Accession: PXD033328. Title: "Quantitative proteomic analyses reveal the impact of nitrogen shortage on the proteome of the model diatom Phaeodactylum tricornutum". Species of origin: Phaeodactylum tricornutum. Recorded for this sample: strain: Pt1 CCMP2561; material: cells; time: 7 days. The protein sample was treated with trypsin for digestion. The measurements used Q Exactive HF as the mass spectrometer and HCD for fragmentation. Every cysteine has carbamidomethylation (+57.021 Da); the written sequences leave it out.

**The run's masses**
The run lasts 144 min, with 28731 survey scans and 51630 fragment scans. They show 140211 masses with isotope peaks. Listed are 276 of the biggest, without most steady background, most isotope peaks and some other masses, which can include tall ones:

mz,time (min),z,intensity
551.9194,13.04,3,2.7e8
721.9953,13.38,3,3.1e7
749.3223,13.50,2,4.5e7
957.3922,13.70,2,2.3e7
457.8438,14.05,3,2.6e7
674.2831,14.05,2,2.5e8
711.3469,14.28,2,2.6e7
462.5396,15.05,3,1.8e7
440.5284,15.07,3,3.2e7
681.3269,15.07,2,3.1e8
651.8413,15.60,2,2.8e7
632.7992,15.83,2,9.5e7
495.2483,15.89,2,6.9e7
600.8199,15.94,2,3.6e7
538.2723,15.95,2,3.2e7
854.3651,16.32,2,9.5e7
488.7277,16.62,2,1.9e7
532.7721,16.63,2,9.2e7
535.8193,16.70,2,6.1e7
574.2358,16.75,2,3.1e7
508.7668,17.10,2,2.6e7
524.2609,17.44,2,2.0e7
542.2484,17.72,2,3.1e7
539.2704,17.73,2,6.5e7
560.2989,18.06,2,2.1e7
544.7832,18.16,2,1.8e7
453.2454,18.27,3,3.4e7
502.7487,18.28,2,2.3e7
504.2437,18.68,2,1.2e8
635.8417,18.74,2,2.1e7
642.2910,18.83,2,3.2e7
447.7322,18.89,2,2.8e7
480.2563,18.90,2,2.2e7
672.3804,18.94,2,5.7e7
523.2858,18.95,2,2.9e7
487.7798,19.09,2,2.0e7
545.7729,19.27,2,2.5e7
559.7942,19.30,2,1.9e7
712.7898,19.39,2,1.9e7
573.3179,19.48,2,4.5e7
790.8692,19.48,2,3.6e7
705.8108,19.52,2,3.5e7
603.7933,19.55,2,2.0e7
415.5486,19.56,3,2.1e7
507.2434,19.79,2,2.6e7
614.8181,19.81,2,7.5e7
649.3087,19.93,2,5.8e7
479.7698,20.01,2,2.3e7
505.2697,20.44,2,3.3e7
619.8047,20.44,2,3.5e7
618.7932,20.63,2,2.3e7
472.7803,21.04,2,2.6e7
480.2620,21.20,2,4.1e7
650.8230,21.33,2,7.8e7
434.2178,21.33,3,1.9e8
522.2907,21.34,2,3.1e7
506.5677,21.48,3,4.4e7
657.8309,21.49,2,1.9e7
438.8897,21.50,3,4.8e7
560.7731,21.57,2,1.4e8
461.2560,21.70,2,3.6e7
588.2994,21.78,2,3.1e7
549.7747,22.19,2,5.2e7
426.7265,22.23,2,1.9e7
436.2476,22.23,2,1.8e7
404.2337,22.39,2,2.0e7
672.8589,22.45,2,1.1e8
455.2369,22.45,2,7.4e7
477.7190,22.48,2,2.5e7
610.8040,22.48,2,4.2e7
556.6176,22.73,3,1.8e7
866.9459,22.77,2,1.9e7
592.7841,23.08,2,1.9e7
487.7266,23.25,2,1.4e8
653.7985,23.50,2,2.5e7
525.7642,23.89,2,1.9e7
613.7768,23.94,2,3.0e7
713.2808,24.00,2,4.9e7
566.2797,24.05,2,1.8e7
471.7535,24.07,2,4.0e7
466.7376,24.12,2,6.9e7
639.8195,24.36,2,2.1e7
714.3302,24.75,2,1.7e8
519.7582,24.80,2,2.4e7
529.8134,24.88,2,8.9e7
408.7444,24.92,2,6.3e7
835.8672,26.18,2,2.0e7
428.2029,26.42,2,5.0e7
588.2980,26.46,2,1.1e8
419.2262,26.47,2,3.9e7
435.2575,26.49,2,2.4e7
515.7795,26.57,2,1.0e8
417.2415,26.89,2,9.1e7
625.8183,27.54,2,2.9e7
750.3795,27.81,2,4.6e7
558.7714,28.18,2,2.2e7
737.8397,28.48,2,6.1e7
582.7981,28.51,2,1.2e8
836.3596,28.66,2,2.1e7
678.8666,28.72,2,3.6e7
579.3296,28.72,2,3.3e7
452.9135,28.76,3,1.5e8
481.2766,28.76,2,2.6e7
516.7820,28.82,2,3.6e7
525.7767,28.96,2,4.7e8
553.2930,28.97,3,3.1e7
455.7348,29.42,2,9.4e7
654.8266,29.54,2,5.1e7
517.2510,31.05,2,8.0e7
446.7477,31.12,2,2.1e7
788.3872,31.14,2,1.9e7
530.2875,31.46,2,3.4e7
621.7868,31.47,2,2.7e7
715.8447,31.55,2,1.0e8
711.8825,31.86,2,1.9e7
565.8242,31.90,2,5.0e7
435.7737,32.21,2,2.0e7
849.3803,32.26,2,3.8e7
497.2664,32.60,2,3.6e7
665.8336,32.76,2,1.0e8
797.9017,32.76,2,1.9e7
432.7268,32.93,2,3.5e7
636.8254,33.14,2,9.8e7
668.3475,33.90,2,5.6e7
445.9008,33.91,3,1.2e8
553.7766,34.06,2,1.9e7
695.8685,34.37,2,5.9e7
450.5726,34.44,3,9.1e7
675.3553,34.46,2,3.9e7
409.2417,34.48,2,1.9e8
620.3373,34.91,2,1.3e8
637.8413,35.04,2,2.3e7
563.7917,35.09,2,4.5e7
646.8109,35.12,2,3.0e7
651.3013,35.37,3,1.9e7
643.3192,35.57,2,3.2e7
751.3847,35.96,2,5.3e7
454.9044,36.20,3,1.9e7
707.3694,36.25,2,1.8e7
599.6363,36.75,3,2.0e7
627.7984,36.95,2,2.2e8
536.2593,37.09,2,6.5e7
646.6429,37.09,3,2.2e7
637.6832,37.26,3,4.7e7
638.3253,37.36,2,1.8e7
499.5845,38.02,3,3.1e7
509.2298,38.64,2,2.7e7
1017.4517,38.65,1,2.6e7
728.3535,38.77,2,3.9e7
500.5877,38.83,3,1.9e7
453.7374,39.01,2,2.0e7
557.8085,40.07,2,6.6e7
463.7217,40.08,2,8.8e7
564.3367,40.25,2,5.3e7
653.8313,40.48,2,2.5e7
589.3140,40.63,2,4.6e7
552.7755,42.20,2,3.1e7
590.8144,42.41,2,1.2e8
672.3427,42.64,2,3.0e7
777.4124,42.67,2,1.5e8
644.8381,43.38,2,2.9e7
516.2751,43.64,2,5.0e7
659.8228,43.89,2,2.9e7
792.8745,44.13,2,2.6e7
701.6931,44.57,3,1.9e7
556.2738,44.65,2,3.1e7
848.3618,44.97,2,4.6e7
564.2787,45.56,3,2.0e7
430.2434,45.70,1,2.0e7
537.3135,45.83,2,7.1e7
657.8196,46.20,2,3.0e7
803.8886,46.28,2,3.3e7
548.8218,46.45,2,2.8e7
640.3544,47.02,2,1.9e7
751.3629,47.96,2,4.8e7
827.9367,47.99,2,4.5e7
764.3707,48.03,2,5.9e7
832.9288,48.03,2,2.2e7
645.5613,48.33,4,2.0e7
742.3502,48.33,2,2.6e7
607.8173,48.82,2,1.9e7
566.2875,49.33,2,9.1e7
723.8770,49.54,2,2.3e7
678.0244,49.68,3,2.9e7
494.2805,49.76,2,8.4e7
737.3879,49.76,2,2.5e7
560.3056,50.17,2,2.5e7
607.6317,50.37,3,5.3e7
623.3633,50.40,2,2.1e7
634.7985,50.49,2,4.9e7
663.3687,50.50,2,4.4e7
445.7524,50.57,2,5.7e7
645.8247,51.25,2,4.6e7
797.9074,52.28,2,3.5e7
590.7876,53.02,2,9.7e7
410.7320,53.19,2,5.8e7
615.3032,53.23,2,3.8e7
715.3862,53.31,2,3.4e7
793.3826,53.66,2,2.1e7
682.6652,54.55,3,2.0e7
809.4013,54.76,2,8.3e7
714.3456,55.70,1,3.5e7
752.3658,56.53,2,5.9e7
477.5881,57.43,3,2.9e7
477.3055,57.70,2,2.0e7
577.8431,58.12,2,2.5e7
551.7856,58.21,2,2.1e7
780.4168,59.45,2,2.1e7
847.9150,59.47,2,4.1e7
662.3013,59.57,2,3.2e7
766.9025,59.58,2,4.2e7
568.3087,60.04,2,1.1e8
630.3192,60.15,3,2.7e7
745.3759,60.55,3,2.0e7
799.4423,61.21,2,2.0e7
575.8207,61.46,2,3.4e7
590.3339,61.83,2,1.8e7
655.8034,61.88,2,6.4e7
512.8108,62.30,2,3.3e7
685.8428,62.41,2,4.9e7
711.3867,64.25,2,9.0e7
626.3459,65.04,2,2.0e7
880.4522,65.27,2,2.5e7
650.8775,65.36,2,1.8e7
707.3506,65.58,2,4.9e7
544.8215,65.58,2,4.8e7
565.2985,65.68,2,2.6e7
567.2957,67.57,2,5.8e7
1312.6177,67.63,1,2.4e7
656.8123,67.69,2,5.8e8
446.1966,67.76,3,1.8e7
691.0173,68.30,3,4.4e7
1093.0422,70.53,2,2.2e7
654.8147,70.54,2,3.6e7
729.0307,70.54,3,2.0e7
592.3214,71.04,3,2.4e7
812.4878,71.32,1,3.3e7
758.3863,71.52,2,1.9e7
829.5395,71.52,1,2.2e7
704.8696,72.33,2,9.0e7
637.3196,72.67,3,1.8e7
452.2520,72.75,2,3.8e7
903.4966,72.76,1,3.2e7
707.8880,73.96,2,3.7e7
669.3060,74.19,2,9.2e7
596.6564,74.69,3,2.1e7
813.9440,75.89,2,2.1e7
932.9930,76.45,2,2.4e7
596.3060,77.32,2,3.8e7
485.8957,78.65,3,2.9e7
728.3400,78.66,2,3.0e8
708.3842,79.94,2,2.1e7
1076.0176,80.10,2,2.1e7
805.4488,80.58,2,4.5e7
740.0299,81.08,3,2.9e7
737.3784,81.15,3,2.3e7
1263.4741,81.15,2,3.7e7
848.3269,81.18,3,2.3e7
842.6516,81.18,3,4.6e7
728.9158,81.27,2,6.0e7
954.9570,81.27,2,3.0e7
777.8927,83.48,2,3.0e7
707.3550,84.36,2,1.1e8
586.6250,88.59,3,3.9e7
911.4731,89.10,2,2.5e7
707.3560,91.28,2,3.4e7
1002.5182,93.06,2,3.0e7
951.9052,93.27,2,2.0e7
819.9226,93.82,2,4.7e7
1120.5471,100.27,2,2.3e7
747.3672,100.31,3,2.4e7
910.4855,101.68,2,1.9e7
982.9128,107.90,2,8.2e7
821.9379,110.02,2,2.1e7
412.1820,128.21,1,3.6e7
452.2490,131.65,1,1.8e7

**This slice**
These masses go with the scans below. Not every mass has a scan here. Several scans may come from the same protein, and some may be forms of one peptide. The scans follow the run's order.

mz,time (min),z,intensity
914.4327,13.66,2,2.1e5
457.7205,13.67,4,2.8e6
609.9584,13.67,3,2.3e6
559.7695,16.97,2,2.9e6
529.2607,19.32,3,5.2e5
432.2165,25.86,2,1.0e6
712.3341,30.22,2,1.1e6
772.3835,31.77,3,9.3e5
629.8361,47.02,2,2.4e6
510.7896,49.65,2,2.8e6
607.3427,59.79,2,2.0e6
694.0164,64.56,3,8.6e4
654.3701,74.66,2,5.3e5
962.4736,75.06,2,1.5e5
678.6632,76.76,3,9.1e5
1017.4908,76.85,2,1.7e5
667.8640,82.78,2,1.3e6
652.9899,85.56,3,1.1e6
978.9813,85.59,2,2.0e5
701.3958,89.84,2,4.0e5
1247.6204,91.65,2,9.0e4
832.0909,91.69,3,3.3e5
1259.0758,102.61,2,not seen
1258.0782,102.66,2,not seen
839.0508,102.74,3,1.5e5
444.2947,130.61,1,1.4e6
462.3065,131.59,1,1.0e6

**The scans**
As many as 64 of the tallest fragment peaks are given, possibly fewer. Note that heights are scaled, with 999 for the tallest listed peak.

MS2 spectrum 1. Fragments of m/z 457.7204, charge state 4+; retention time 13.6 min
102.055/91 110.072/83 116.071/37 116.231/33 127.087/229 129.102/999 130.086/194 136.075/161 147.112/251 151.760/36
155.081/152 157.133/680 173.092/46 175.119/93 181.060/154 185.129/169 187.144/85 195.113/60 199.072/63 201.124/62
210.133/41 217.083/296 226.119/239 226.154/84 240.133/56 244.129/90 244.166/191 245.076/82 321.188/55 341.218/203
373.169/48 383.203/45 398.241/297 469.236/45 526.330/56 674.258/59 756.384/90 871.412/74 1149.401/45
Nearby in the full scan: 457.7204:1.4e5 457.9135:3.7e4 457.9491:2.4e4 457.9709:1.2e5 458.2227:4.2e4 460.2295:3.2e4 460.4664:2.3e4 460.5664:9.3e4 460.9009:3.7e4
Fragment matches:
m/z 147.112: y1
m/z 244.166: y2
m/z 341.218: y3
m/z 398.241: y4
m/z 526.330: y5
m/z 321.188: y6^2
m/z 756.384: y7
m/z 871.412: y8
m/z 185.129: b2
m/z 129.102: y1-H2O
m/z 130.086: y1-NH3
m/z 226.154: y2-H2O
m/z 157.133: a2
m/z 373.169: internal EDK
m/z 102.055: imm. E
Top candidate: ALDEDKEGVDDDKGPPK 99%
Source protein: Plastid lipid-associated protein/fibrillin conserved domain-containing protein (PTTT1_LOCUS54028, A0A8J9SJ76)

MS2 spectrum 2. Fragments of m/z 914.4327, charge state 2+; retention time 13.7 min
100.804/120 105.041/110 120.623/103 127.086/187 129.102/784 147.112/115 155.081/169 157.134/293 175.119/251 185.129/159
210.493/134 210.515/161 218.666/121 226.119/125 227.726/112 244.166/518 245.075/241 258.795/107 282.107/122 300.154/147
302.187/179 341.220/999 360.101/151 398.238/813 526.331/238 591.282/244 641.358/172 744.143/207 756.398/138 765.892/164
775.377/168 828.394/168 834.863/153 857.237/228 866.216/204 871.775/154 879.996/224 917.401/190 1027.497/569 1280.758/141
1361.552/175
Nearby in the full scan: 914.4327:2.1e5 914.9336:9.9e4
Same neutral mass as scan 1, in a different charge state and at about the same time. Shared peaks include that scan's b2, y1, y2, y3, y4, y5 and y7.
Fragment matches:
m/z 147.112: y1
m/z 244.166: y2
m/z 341.220: y3
m/z 398.238: y4
m/z 526.331: y5
m/z 641.358: y6
m/z 756.398: y7
m/z 1027.497: y10
m/z 185.129: b2
m/z 300.154: b3
m/z 129.102: y1-H2O
m/z 157.134: a2
m/z 127.086: internal GP-CO
m/z 155.081: internal GP
m/z 245.075: internal DE
m/z 360.101: internal DED
Top candidate: ALDEDKEGVDDDKGPPK 99%
Source protein: Plastid lipid-associated protein/fibrillin conserved domain-containing protein (PTTT1_LOCUS54028, A0A8J9SJ76)

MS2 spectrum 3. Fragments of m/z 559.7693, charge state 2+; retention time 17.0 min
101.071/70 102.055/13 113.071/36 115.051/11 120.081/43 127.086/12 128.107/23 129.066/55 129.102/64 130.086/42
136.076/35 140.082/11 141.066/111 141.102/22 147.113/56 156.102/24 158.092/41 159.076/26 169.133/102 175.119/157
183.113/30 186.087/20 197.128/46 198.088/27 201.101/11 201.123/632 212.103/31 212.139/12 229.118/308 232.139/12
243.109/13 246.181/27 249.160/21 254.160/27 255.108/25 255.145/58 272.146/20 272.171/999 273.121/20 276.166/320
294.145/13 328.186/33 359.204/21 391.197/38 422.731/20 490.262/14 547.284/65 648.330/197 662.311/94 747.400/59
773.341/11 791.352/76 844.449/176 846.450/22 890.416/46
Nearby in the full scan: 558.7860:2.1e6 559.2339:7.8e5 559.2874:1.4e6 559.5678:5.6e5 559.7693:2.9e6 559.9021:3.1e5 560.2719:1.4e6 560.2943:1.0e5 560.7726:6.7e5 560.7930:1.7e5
Fragment matches:
m/z 175.119: y1
m/z 272.171: y2
m/z 662.311: y6
m/z 791.352: y7
m/z 890.416: y8
m/z 229.118: b2
m/z 328.186: b3
m/z 158.092: y1-NH3
m/z 254.160: y2-H2O
m/z 255.145: y2-NH3
m/z 773.341: y7-H2O
m/z 201.123: a2
m/z 102.055: imm. E
Top candidate: DIVESSTDPR 99%
Source protein: Uncharacterized protein (PHATRDRAFT_34270, B7FVK0)

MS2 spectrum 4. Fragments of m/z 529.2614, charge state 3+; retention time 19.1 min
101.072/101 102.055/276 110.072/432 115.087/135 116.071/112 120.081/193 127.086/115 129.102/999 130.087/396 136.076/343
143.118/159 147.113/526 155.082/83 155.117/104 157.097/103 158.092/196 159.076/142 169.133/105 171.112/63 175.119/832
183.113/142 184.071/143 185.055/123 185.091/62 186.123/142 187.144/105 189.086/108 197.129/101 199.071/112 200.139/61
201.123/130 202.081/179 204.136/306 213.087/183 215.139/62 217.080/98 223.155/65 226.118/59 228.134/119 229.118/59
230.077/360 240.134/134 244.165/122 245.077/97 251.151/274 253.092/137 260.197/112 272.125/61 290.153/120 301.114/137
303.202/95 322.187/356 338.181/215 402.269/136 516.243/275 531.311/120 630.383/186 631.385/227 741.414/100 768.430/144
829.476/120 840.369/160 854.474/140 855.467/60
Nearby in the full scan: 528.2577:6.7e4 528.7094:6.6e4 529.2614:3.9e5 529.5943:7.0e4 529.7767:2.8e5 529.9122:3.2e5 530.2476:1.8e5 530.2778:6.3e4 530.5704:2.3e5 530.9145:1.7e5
Fragment matches:
m/z 175.119: y1
m/z 516.243: y4
m/z 854.474: y7
m/z 228.134: b2
m/z 158.092: y1-NH3
m/z 200.139: a2
m/z 102.055: imm. E
Top candidate: INACGESPLKPEDR 50%
Source protein: Peptidyl-prolyl cis-trans isomerase (PTTT1_LOCUS44436, A0A8J9TKP0), if the peptide is right

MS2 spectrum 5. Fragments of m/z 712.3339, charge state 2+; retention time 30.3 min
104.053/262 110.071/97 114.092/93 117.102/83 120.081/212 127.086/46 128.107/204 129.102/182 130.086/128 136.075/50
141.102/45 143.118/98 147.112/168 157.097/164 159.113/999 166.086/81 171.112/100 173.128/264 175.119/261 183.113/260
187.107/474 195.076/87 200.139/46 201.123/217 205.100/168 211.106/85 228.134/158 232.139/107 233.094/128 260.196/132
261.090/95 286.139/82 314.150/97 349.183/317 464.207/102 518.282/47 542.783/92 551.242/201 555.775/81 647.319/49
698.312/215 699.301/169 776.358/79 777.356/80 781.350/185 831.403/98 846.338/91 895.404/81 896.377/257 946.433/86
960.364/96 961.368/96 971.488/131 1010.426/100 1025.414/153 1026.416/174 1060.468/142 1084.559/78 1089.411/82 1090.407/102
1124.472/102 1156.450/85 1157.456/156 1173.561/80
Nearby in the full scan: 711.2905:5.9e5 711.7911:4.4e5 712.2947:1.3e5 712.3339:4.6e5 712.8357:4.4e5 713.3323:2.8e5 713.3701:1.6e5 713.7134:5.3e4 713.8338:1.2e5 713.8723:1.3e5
Fragment matches:
m/z 147.112: y1
m/z 260.196: y2
m/z 518.282: y4
m/z 647.319: y5
m/z 895.404: y7
m/z 1010.426: y8
m/z 1124.472: y9
m/z 187.107: b2
m/z 129.102: y1-H2O
m/z 130.086: y1-NH3
m/z 831.403: y7-CH4SO
m/z 946.433: y8-CH4SO
m/z 1173.561: y10-CH4SO
m/z 159.113: a2
m/z 104.053: imm. M
Top candidate: SVLNDTM(ox)EEEIK 99%
Source protein: Plastid lipid-associated protein/fibrillin conserved domain-containing protein (PTTT1_LOCUS54028, A0A8J9SJ76)
Probably co-isolated: VTMEDM(ox)FSDSSR (2+), giving y1 175.119, b2 201.123, y3 349.183, y4 464.207, y5 551.242, y6 698.312, y8 960.364, y9 1089.411

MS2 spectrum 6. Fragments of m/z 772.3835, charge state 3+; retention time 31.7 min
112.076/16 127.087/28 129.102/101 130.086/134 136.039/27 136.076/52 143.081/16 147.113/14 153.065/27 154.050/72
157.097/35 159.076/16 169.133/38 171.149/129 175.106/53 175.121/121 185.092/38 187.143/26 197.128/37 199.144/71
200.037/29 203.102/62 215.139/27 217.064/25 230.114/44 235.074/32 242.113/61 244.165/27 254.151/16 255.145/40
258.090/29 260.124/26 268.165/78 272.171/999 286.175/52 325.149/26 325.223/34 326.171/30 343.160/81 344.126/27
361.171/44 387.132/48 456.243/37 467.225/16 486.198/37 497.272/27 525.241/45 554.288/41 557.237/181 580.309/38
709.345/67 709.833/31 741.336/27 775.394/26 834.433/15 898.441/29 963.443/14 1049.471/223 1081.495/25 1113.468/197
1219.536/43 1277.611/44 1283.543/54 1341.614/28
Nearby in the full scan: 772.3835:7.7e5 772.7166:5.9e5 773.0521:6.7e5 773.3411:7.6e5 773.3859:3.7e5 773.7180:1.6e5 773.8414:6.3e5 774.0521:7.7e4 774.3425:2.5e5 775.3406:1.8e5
Fragment matches:
m/z 175.121: y1
m/z 272.171: y2
m/z 203.102: b2
m/z 260.124: b3
m/z 361.171: b4
m/z 255.145: y2-NH3
m/z 898.441: y8-CH4SO
m/z 185.092: b2-H2O
m/z 242.113: b3-H2O
m/z 343.160: b4-H2O
m/z 456.243: b5-H2O
m/z 175.106: a2
m/z 325.223: internal PVK
m/z 326.171: internal IDP
m/z 497.272: internal PVKGD
Top candidate: TTGTITQPVKGDGPPM(ox)AM(ox)IDPR 60%
Source protein: NmrA-like domain-containing protein (PTTT1_LOCUS7629, A0A8J9S3J2), if the peptide is right
Probably co-isolated: VVSM(ox)PCM(ox)ELYER (2+), giving b2 199.144, b3 286.175, y3 467.225, y4 580.309, y5 709.345, y8 1113.468

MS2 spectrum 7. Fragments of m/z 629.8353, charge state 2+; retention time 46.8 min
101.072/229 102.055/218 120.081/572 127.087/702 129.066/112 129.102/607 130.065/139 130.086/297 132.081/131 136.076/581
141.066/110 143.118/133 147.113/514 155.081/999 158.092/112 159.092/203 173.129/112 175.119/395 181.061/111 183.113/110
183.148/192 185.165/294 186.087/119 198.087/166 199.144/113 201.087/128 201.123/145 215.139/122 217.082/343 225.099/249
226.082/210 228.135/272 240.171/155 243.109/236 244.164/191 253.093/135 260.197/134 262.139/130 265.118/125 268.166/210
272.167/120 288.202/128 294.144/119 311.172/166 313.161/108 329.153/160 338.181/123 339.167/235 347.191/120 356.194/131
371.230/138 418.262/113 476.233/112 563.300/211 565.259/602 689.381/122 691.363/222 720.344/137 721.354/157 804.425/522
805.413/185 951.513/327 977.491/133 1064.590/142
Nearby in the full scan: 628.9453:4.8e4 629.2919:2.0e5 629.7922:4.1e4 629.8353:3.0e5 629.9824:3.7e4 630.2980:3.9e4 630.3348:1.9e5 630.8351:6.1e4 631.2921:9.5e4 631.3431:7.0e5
Fragment matches:
m/z 147.113: y1
m/z 260.197: y2
m/z 689.381: y6
m/z 243.109: b2
m/z 356.194: b3
m/z 129.102: y1-H2O
m/z 130.086: y1-NH3
m/z 371.230: y3-NH3
m/z 225.099: b2-H2O
m/z 226.082: b2-NH3
m/z 338.181: b3-H2O
m/z 339.167: b3-NH3
m/z 101.072: a1
m/z 102.055: imm. E
Top candidate: QNLVDTAEQLK 99%
Source protein: Plastid lipid-associated protein/fibrillin conserved domain-containing protein (PTTT1_LOCUS54028, A0A8J9SJ76)

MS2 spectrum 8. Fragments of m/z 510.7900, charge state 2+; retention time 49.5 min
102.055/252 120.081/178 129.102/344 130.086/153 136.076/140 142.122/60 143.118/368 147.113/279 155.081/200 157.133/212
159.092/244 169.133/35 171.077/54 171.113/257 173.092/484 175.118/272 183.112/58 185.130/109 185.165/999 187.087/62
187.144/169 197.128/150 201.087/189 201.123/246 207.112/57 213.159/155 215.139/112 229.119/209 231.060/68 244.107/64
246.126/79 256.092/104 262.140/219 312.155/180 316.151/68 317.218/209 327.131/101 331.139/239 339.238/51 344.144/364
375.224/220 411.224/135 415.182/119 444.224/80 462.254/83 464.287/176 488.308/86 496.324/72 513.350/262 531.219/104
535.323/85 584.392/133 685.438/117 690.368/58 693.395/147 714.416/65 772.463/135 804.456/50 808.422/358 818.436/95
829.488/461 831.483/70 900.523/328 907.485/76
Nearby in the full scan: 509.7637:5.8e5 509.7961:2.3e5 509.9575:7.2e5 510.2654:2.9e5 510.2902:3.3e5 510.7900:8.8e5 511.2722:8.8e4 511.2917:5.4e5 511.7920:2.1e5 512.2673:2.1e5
Fragment matches:
m/z 147.113: y1
m/z 317.218: y3
m/z 464.287: y4
m/z 535.323: y5
m/z 693.395: y7
m/z 808.422: y8
m/z 907.485: y9
m/z 213.159: b2
m/z 129.102: y1-H2O
m/z 130.086: y1-NH3
m/z 185.165: a2
m/z 120.081: imm. F
Top candidate: LVDGTAFGIK 99%
Source protein: Uncharacterized protein (PHATRDRAFT_34270, B7FVK0)

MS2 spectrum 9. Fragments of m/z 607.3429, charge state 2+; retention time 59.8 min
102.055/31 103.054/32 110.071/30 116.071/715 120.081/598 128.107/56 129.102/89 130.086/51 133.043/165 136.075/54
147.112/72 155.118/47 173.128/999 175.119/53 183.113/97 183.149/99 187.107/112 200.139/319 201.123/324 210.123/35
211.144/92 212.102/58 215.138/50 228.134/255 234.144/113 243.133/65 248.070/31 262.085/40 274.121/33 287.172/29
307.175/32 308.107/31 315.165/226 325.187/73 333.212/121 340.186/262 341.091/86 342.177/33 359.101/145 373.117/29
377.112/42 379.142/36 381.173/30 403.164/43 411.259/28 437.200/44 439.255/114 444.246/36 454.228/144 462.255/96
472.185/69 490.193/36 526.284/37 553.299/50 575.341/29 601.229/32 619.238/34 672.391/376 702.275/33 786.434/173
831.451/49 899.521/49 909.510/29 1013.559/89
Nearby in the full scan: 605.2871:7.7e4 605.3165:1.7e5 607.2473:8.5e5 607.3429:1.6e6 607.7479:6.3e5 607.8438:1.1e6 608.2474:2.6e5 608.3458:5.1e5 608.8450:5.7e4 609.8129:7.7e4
Fragment matches:
m/z 147.112: y1
m/z 234.144: y2
m/z 333.212: y3
m/z 462.255: y4
m/z 575.341: y5
m/z 672.391: y6
m/z 786.434: y7
m/z 899.521: y8
m/z 1013.559: y9
m/z 201.123: b2
m/z 315.165: b3
m/z 129.102: y1-H2O
m/z 130.086: y1-NH3
m/z 444.246: y4-H2O
m/z 183.113: b2-H2O
m/z 173.128: a2
m/z 287.172: a3
m/z 325.187: internal INP
m/z 340.186: internal PLE
m/z 342.177: internal NIN
m/z 439.255: internal PLEV
m/z 454.228: internal NPLE
m/z 526.284: internal PLEVS
m/z 102.055: imm. E
Top candidate: SLNINPLEVSK 99%
Source protein: Plastid lipid-associated protein/fibrillin conserved domain-containing protein (PTTT1_LOCUS54028, A0A8J9SJ76)

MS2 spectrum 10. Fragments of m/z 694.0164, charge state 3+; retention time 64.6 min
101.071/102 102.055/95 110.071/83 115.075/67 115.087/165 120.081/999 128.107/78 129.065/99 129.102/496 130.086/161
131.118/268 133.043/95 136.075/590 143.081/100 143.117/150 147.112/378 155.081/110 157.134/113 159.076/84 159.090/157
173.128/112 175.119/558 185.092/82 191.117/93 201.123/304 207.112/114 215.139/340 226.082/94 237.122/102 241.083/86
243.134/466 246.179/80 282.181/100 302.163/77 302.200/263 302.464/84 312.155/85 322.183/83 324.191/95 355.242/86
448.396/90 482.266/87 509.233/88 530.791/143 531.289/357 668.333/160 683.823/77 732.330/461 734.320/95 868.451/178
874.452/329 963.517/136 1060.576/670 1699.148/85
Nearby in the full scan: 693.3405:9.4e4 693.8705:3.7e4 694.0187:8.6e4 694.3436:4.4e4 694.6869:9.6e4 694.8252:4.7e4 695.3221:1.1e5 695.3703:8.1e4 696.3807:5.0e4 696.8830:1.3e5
Fragment matches:
m/z 175.119: y1
m/z 963.517: y8
m/z 482.266: y8^2
m/z 1060.576: y9
m/z 530.791: y9^2
m/z 868.451: y15^2
m/z 143.081: b2
m/z 115.087: a2
m/z 282.181: internal PAL
m/z 101.071: imm. Q
m/z 102.055: imm. E
m/z 120.081: imm. F
m/z 136.075: imm. Y
Top candidate: AADSFESLAQPPALESYKR 90%
Source protein: Plastid lipid-associated protein/fibrillin conserved domain-containing protein (PTTT1_LOCUS54028, A0A8J9SJ76)

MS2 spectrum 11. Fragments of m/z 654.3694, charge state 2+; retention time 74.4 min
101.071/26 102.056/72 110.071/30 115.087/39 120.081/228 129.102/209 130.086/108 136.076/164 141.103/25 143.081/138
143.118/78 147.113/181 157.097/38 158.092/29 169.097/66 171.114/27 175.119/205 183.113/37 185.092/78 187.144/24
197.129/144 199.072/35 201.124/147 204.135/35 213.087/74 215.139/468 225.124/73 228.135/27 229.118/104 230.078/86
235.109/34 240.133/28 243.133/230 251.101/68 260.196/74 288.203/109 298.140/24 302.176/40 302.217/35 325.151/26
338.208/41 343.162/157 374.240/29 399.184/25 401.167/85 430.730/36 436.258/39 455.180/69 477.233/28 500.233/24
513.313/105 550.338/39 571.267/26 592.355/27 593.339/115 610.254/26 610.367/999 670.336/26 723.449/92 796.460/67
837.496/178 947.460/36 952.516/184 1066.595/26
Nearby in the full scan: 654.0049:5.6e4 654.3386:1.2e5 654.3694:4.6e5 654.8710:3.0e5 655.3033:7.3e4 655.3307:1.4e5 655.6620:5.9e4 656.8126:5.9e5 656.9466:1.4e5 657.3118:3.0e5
Fragment matches:
m/z 175.119: y1
m/z 288.203: y2
m/z 513.313: y4
m/z 610.367: y5
m/z 723.449: y6
m/z 837.496: y7
m/z 952.516: y8
m/z 243.133: b2
m/z 158.092: y1-NH3
m/z 593.339: y5-NH3
m/z 225.124: b2-H2O
m/z 338.208: b3-H2O
m/z 102.056: a1
m/z 215.139: a2
m/z 201.124: internal LD-CO
m/z 228.135: internal NL
m/z 229.118: internal LD
m/z 230.078: internal DN
m/z 343.162: internal LDN
m/z 436.258: internal LPPQ
m/z 101.071: imm. Q
Top candidate: ELLDNLPPQLR 99%
Source protein: Plastid lipid-associated protein/fibrillin conserved domain-containing protein (PTTT1_LOCUS54028, A0A8J9SJ76)

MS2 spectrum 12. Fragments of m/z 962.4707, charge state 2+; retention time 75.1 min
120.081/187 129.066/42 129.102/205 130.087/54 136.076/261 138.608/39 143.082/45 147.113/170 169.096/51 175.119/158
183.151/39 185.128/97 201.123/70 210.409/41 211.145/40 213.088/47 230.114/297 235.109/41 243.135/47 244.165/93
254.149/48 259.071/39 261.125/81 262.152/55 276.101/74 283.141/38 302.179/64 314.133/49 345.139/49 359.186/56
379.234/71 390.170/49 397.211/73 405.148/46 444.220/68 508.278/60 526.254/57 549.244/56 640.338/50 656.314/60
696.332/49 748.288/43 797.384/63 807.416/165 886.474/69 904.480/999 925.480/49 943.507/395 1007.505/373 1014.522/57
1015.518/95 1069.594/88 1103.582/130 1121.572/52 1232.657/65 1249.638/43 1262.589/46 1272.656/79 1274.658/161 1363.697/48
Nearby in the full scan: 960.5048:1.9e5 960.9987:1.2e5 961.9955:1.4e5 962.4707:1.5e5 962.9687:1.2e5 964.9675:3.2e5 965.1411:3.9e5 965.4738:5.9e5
Compared with scan 10, this peptide measures about 156.10 Da lighter. Shared peaks include scan 10's b2. Moved by the same mass: scan 10's y8 to 807.416 (y7 here), y9 to 904.480 (y8 here).
Fragment matches:
m/z 147.113: y1
m/z 397.211: y3
m/z 526.254: y4
m/z 807.416: y7
m/z 904.480: y8
m/z 1103.582: y10
m/z 143.082: b2
m/z 345.139: b4
m/z 129.102: y1-H2O
m/z 130.087: y1-NH3
m/z 886.474: y8-H2O
m/z 1014.522: y9-H2O
m/z 1015.518: y9-NH3
m/z 230.114: a3
m/z 169.096: internal PA
m/z 185.128: internal LA
m/z 201.123: internal SL
m/z 235.109: internal SF
m/z 243.135: internal LE
m/z 379.234: internal PPAL
m/z 508.278: internal PPALE
m/z 120.081: imm. F
m/z 136.076: imm. Y
Top candidate: AADSFESLAQPPALESYK 90%
Source protein: Plastid lipid-associated protein/fibrillin conserved domain-containing protein (PTTT1_LOCUS54028, A0A8J9SJ76)

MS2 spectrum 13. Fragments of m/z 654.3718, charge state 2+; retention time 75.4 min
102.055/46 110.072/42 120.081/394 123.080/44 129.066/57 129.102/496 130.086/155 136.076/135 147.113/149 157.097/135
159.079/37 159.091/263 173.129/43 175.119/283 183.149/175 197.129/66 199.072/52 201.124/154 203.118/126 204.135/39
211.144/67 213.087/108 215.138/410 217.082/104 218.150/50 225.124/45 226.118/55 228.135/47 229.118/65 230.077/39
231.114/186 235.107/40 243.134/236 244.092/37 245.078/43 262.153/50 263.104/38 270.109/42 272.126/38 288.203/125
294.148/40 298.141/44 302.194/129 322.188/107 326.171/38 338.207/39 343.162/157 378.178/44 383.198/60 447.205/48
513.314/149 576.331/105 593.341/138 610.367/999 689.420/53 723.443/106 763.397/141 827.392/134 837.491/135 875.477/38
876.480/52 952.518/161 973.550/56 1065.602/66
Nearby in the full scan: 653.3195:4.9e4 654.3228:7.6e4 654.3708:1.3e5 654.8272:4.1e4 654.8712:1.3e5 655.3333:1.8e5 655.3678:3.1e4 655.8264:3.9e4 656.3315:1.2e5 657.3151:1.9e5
The same precursor as scan 11. Recurring here: that scan's b2, y1, y2, y4, y5, y6, y7 and y8.
Fragment matches:
m/z 175.119: y1
m/z 288.203: y2
m/z 513.314: y4
m/z 610.367: y5
m/z 723.443: y6
m/z 837.491: y7
m/z 952.518: y8
m/z 1065.602: y9
m/z 243.134: b2
m/z 593.341: y5-NH3
m/z 225.124: b2-H2O
m/z 338.207: b3-H2O
m/z 102.055: a1
m/z 215.138: a2
m/z 343.162: internal LDN
Top candidate: ELLDNLPPQLR 99%
Source protein: Plastid lipid-associated protein/fibrillin conserved domain-containing protein (PTTT1_LOCUS54028, A0A8J9SJ76)

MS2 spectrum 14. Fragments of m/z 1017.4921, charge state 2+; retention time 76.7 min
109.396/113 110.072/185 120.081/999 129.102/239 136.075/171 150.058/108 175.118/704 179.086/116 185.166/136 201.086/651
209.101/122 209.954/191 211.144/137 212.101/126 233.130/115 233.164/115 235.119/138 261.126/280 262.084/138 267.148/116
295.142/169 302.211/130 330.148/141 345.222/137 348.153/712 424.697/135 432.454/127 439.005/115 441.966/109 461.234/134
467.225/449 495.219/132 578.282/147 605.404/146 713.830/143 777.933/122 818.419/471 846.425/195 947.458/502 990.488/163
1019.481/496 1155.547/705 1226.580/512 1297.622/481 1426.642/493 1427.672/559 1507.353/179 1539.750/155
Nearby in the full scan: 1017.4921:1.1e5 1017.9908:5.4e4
Fragment matches:
m/z 175.118: y1
m/z 818.419: y7
m/z 947.458: y8
m/z 1155.547: y10
m/z 578.282: y10^2
m/z 1226.580: y11
m/z 1297.622: y12
m/z 1426.642: y13
m/z 713.830: y13^2
m/z 1539.750: y14
m/z 201.086: b2
m/z 348.153: b3
m/z 495.219: b4
m/z 330.148: b3-H2O
m/z 467.225: a4
m/z 209.101: internal AH
m/z 267.148: internal FF-CO
m/z 295.142: internal FF
m/z 461.234: internal FIEA
m/z 110.072: imm. H
m/z 120.081: imm. F
Top candidate: EAFFIEAAHAEGVECVVR 99%
Source protein: NmrA-like domain-containing protein (PTTT1_LOCUS7629, A0A8J9S3J2)

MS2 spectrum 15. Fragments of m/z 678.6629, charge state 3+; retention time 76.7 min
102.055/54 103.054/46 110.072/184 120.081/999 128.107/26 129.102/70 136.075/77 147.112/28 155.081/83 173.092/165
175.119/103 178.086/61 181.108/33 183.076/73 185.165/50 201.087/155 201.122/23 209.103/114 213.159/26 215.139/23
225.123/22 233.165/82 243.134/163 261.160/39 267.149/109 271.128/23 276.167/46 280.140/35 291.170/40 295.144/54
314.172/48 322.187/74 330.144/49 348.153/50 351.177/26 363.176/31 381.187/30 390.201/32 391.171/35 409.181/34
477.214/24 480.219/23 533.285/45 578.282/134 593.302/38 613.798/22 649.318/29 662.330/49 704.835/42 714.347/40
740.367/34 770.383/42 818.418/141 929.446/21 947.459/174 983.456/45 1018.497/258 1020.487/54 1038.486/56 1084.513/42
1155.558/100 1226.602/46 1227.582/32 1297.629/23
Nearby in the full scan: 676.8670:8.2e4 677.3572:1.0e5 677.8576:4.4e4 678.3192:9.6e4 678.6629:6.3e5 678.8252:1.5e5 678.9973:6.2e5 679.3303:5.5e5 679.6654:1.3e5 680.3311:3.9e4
Same neutral mass as scan 14, at another charge and at about the same time. The peaks in common include scan 14's b3, y1, y7, y8, y10, y10^2, y11 and y12.
Fragment matches:
m/z 175.119: y1
m/z 533.285: y4
m/z 267.149: y4^2
m/z 662.330: y5
m/z 818.418: y7
m/z 947.459: y8
m/z 1018.497: y9
m/z 1155.558: y10
m/z 578.282: y10^2
m/z 1226.602: y11
m/z 613.798: y11^2
m/z 1297.629: y12
m/z 649.318: y12^2
m/z 770.383: y14^2
m/z 201.087: b2
m/z 348.153: b3
m/z 929.446: y8-H2O
m/z 704.835: y13-H2O^2
m/z 183.076: b2-H2O
m/z 330.144: b3-H2O
m/z 477.214: b4-H2O
m/z 102.055: a1
m/z 173.092: a2
m/z 181.108: internal AH-CO
m/z 209.103: internal AH
m/z 215.139: internal IE-CO
m/z 225.123: internal IE-H2O
m/z 233.165: internal FI-CO
m/z 243.134: internal IE
m/z 261.160: internal FI
m/z 280.140: internal AAH
m/z 295.144: internal FF
m/z 314.172: internal IEA
m/z 351.177: internal AAHA
m/z 390.201: internal FIE
m/z 409.181: internal EAAH
m/z 110.072: imm. H
m/z 120.081: imm. F
Top candidate: EAFFIEAAHAEGVECVVR 99%
Source protein: NmrA-like domain-containing protein (PTTT1_LOCUS7629, A0A8J9S3J2)

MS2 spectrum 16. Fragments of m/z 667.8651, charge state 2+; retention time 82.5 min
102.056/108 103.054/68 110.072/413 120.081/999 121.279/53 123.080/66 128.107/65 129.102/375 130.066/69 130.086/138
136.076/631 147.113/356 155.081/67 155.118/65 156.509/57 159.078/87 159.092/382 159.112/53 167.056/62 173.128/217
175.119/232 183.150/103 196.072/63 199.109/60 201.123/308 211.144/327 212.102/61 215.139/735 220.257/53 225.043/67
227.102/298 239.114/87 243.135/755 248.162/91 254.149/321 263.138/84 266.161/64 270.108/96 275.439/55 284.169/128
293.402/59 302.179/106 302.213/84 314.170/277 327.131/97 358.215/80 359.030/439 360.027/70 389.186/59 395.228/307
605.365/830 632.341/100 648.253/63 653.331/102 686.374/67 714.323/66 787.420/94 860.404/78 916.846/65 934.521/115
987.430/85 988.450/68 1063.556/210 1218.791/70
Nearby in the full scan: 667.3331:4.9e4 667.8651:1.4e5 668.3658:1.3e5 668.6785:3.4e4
Fragment matches:
m/z 147.113: y1
m/z 248.162: y2
m/z 395.228: y3
m/z 605.365: y5
m/z 934.521: y8
m/z 1063.556: y9
m/z 632.341: y11^2
m/z 159.078: b2
m/z 129.102: y1-H2O
m/z 130.086: y1-NH3
m/z 254.149: b3-H2O
m/z 358.215: internal PLF
m/z 102.056: imm. E
m/z 120.081: imm. F
Top candidate: ASIESEIPLFTK 99%
Source protein: Plastid lipid-associated protein/fibrillin conserved domain-containing protein (PTTT1_LOCUS54028, A0A8J9SJ76)

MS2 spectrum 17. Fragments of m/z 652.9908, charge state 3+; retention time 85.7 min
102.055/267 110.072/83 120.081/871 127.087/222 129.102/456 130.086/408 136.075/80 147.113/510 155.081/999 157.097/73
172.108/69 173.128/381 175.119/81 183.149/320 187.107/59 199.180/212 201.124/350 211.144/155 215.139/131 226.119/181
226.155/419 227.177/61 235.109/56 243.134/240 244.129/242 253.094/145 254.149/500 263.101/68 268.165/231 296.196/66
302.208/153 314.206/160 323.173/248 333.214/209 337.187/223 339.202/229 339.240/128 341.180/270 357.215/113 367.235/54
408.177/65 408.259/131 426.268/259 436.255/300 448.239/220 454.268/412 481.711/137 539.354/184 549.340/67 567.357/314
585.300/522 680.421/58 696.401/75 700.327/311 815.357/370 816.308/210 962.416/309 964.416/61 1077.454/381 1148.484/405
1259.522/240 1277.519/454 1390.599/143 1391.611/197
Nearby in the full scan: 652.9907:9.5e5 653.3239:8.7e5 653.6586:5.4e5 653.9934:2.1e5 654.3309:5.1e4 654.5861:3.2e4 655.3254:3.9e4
Fragment matches:
m/z 147.113: y1
m/z 333.214: y3
m/z 448.239: y4
m/z 585.300: y5
m/z 700.327: y6
m/z 815.357: y7
m/z 408.177: y7^2
m/z 962.416: y8
m/z 481.711: y8^2
m/z 1077.454: y9
m/z 1148.484: y10
m/z 1277.519: y11
m/z 1390.599: y12
m/z 211.144: b2
m/z 268.165: b3
m/z 367.235: b4
m/z 454.268: b5
m/z 567.357: b6
m/z 680.421: b7
m/z 129.102: y1-H2O
m/z 130.086: y1-NH3
m/z 1259.522: y11-H2O
m/z 436.255: b5-H2O
m/z 549.340: b6-H2O
m/z 183.149: a2
m/z 339.240: a4
m/z 426.268: a5
m/z 539.354: a6
m/z 127.087: internal PG-CO
m/z 155.081: internal PG
m/z 157.097: internal GV
m/z 173.128: internal SL-CO
m/z 187.107: internal VS
m/z 199.180: internal LI-CO
m/z 201.124: internal SL
m/z 215.139: internal IE-CO
m/z 226.119: internal GVS-H2O
m/z 227.177: internal LI
m/z 235.109: internal DF-CO
m/z 243.134: internal IE
m/z 244.129: internal GVS
m/z 253.094: internal DH
m/z 254.149: internal PGV
m/z 263.101: internal DF
m/z 296.196: internal SLI-H2O
m/z 314.206: internal SLI
m/z 341.180: internal PGVS
m/z 357.215: internal GVSL
m/z 102.055: imm. E
m/z 110.072: imm. H
m/z 120.081: imm. F
m/z 1391.611: y12+i
Top candidate: LPGVSLIEADFDDHDSVK 99%
Source protein: NmrA-like domain-containing protein (PTTT1_LOCUS7629, A0A8J9S3J2)

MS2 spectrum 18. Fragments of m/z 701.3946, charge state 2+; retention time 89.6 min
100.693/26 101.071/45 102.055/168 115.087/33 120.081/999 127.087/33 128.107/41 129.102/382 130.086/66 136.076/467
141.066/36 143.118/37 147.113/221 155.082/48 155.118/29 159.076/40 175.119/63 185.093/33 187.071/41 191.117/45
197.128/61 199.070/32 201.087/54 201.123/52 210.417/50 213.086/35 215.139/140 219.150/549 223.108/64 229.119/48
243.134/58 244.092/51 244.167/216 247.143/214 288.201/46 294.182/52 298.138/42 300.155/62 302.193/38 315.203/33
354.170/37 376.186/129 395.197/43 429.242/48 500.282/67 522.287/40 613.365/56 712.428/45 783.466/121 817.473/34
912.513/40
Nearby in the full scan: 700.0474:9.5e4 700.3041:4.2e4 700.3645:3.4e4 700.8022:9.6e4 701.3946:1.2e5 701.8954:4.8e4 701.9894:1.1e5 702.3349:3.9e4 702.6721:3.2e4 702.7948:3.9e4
Fragment matches:
m/z 147.113: y1
m/z 244.167: y2
m/z 315.203: y3
m/z 429.242: y4
m/z 500.282: y5
m/z 613.365: y6
m/z 712.428: y7
m/z 783.466: y8
m/z 912.513: y9
m/z 247.143: b2
m/z 376.186: b3
m/z 129.102: y1-H2O
m/z 130.086: y1-NH3
m/z 219.150: a2
m/z 201.087: internal EA
m/z 201.123: internal VE-CO
m/z 215.139: internal EL-CO
m/z 229.119: internal VE
m/z 243.134: internal EL
m/z 300.155: internal EAV
m/z 102.055: imm. E
m/z 120.081: imm. F
Top candidate: FVELEAVLANAPK picked at isotope +1 99%
Source protein: Uncharacterized protein (PHATRDRAFT_34270, B7FVK0)

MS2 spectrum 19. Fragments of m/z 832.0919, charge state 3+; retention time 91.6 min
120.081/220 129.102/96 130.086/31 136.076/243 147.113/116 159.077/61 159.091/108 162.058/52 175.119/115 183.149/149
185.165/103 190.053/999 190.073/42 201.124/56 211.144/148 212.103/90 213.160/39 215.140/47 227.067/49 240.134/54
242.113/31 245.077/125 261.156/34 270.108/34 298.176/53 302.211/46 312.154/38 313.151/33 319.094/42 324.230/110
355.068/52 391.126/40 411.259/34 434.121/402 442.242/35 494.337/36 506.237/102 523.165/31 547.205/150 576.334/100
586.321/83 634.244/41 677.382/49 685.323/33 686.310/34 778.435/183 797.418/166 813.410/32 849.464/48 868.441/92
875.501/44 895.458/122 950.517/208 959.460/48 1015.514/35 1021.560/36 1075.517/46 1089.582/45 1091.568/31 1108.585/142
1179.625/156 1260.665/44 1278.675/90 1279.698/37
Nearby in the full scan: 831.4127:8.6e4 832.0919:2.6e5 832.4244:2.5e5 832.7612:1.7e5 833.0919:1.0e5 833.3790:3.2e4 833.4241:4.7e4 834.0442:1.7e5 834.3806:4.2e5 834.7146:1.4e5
Fragment matches:
m/z 147.113: y1
m/z 576.334: y6
m/z 677.382: y7
m/z 778.435: y8
m/z 849.464: y9
m/z 950.517: y10
m/z 1021.560: y11
m/z 1108.585: y12
m/z 1179.625: y13
m/z 1278.675: y14
m/z 190.053: b1
m/z 319.094: b2
m/z 434.121: b3
m/z 547.205: b4
m/z 634.244: b5
m/z 129.102: y1-H2O
m/z 130.086: y1-NH3
m/z 201.124: y4-NH3^2
m/z 1091.568: y12-NH3
m/z 1260.665: y14-H2O
m/z 162.058: a1
m/z 159.077: internal AS
m/z 183.149: internal PI-CO
m/z 185.165: internal LV-CO
m/z 211.144: internal PI
m/z 213.160: internal LV
m/z 227.067: internal ED-H2O
m/z 245.077: internal ED
m/z 298.176: internal SPI
m/z 324.230: internal PIL
m/z 411.259: internal SPIL
m/z 494.337: internal PILVA
Top candidate: (ac)-M(ox)EDLSTASPILVASATATTGTATVK 99%
Source protein: NmrA-like domain-containing protein (PTTT1_LOCUS7629, A0A8J9S3J2)

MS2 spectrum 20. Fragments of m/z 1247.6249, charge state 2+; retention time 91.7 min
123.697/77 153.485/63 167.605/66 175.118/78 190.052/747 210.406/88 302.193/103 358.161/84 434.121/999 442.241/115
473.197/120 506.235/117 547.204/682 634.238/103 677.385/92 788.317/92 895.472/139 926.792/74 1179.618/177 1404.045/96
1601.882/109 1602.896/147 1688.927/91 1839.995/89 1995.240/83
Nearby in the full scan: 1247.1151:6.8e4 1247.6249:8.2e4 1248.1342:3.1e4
Same neutral mass as scan 19, at another charge and at about the same time. Recurring here: that scan's b1, b3, b4, b5, y7 and y13.
Fragment matches:
m/z 677.385: y7
m/z 1179.618: y13
m/z 1688.927: y18
m/z 190.052: b1
m/z 434.121: b3
m/z 547.204: b4
m/z 634.238: b5
m/z 788.317: b7-H2O
m/z 358.161: internal EDL
Top candidate: (ac)-M(ox)EDLSTASPILVASATATTGTATVK 90%
Source protein: NmrA-like domain-containing protein (PTTT1_LOCUS7629, A0A8J9S3J2)

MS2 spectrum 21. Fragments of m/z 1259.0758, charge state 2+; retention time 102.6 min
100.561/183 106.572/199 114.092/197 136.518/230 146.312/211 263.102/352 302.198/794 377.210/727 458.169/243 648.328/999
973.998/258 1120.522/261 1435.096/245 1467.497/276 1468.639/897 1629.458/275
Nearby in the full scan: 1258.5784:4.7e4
Fragment matches:
m/z 377.210: y3
m/z 648.328: y6
m/z 1120.522: y11
m/z 1468.639: y14
m/z 263.102: b2
Top candidate: DFIGDWTLVCSTATNADGVDTTR picked at isotope +2 60%
Source protein: Plastid lipid-associated protein/fibrillin conserved domain-containing protein (PTTT1_LOCUS54028, A0A8J9SJ76), if the peptide is right

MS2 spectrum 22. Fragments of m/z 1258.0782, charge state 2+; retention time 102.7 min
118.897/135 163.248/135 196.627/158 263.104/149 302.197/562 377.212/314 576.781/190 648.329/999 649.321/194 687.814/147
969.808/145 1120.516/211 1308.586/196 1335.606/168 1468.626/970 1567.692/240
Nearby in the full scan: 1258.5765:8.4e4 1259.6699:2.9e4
Fragment matches:
m/z 377.212: y3
m/z 648.329: y6
m/z 1120.516: y11
m/z 1308.586: y13
m/z 1468.626: y14
m/z 263.104: b2
m/z 1567.692: b14
Top candidate: DFIGDWTLVCSTATNADGVDTTR 90%
Source protein: Plastid lipid-associated protein/fibrillin conserved domain-containing protein (PTTT1_LOCUS54028, A0A8J9SJ76)

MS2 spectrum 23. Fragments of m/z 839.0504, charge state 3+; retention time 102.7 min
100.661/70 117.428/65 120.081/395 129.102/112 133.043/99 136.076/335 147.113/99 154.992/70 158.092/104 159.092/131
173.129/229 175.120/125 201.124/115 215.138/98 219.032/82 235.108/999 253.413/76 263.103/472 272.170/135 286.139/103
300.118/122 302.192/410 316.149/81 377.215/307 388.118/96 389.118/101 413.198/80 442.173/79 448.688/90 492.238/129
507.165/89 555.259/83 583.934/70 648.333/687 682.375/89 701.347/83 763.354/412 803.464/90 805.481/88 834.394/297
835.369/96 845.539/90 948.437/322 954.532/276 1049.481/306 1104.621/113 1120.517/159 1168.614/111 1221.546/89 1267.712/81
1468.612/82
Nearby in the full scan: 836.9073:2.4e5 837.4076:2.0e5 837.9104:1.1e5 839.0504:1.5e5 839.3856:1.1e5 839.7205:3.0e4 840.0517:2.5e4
Same neutral mass as scan 22, at another charge and at about the same time. Recurring here: that scan's b2, y3, y6, y11 and y14.
Fragment matches:
m/z 175.120: y1
m/z 377.215: y3
m/z 492.238: y4
m/z 648.333: y6
m/z 763.354: y7
m/z 834.394: y8
m/z 1049.481: y10
m/z 1120.517: y11
m/z 1468.612: y14
m/z 263.103: b2
m/z 835.369: b7
m/z 948.437: b8
m/z 158.092: y1-NH3
m/z 235.108: a2
m/z 215.138: internal TL
m/z 286.139: internal IGD
m/z 316.149: internal VDT
m/z 120.081: imm. F
m/z 133.043: imm. C(cam)
m/z 159.092: imm. W
Top candidate: DFIGDWTLVCSTATNADGVDTTR 99%
Source protein: Plastid lipid-associated protein/fibrillin conserved domain-containing protein (PTTT1_LOCUS54028, A0A8J9SJ76)

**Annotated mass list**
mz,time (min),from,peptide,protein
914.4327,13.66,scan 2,ALDEDKEGVDDDKGPPK,Plastid lipid-associated protein/fibrillin conserved domain-containing protein (A0A8J9SJ76)
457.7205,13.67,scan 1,ALDEDKEGVDDDKGPPK,Plastid lipid-associated protein/fibrillin conserved domain-containing protein (A0A8J9SJ76)
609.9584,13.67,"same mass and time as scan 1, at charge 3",ALDEDKEGVDDDKGPPK,Plastid lipid-associated protein/fibrillin conserved domain-containing protein (A0A8J9SJ76)
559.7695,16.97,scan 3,DIVESSTDPR,Uncharacterized protein (B7FVK0)
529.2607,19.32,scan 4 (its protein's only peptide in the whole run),INACGESPLKPEDR (only a guess),"Peptidyl-prolyl cis-trans isomerase (A0A8J9TKP0), if the peptide is right (rests on one peptide)"
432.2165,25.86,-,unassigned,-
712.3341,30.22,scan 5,SVLNDTM(ox)EEEIK,Plastid lipid-associated protein/fibrillin conserved domain-containing protein (A0A8J9SJ76)
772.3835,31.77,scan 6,TTGTITQPVKGDGPPM(ox)AM(ox)IDPR (uncertain),"NmrA-like domain-containing protein (A0A8J9S3J2), if the peptide is right"
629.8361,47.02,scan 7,QNLVDTAEQLK,Plastid lipid-associated protein/fibrillin conserved domain-containing protein (A0A8J9SJ76)
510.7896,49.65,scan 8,LVDGTAFGIK,Uncharacterized protein (B7FVK0)
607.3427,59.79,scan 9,SLNINPLEVSK,Plastid lipid-associated protein/fibrillin conserved domain-containing protein (A0A8J9SJ76)
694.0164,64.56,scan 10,AADSFESLAQPPALESYKR,Plastid lipid-associated protein/fibrillin conserved domain-containing protein (A0A8J9SJ76)
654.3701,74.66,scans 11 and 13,ELLDNLPPQLR,Plastid lipid-associated protein/fibrillin conserved domain-containing protein (A0A8J9SJ76)
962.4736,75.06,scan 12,AADSFESLAQPPALESYK,Plastid lipid-associated protein/fibrillin conserved domain-containing protein (A0A8J9SJ76)
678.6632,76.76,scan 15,EAFFIEAAHAEGVECVVR,NmrA-like domain-containing protein (A0A8J9S3J2)
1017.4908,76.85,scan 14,EAFFIEAAHAEGVECVVR,NmrA-like domain-containing protein (A0A8J9S3J2)
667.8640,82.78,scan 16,ASIESEIPLFTK,Plastid lipid-associated protein/fibrillin conserved domain-containing protein (A0A8J9SJ76)
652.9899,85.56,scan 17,LPGVSLIEADFDDHDSVK,NmrA-like domain-containing protein (A0A8J9S3J2)
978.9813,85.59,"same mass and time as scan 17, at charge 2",LPGVSLIEADFDDHDSVK,NmrA-like domain-containing protein (A0A8J9S3J2)
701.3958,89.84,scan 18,FVELEAVLANAPK picked at isotope +1,Uncharacterized protein (B7FVK0)
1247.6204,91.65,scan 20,(ac)-M(ox)EDLSTASPILVASATATTGTATVK,NmrA-like domain-containing protein (A0A8J9S3J2)
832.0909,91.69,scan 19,(ac)-M(ox)EDLSTASPILVASATATTGTATVK,NmrA-like domain-containing protein (A0A8J9S3J2)
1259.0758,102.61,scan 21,DFIGDWTLVCSTATNADGVDTTR picked at isotope +2 (uncertain),"Plastid lipid-associated protein/fibrillin conserved domain-containing protein (A0A8J9SJ76), if the peptide is right"
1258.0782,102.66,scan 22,DFIGDWTLVCSTATNADGVDTTR,Plastid lipid-associated protein/fibrillin conserved domain-containing protein (A0A8J9SJ76)
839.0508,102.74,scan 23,DFIGDWTLVCSTATNADGVDTTR,Plastid lipid-associated protein/fibrillin conserved domain-containing protein (A0A8J9SJ76)
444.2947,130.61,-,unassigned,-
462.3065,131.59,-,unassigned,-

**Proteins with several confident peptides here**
- Scans 1, 2, 5, 7, 9, 10, 11, 12, 13, 16, 22 and 23: 9 peptides of Plastid lipid-associated protein/fibrillin conserved domain-containing protein (PTTT1_LOCUS54028, A0A8J9SJ76). These scans cover residues 56-66, 85-126, 182-203, 212-223 and 353-381 of its 388 residues. Scan 21 may belong here too.
- Scans 3, 8 and 18: 3 peptides of Uncharacterized protein (PHATRDRAFT_34270, B7FVK0). These scans cover residues 111-130 and 148-160 of its 211 residues.
- Scans 14, 15, 17, 19 and 20: 3 peptides of NmrA-like domain-containing protein (PTTT1_LOCUS7629, A0A8J9S3J2). These scans cover residues 1-25, 52-69 and 93-110 of its 325 residues. Scan 6 may belong here too.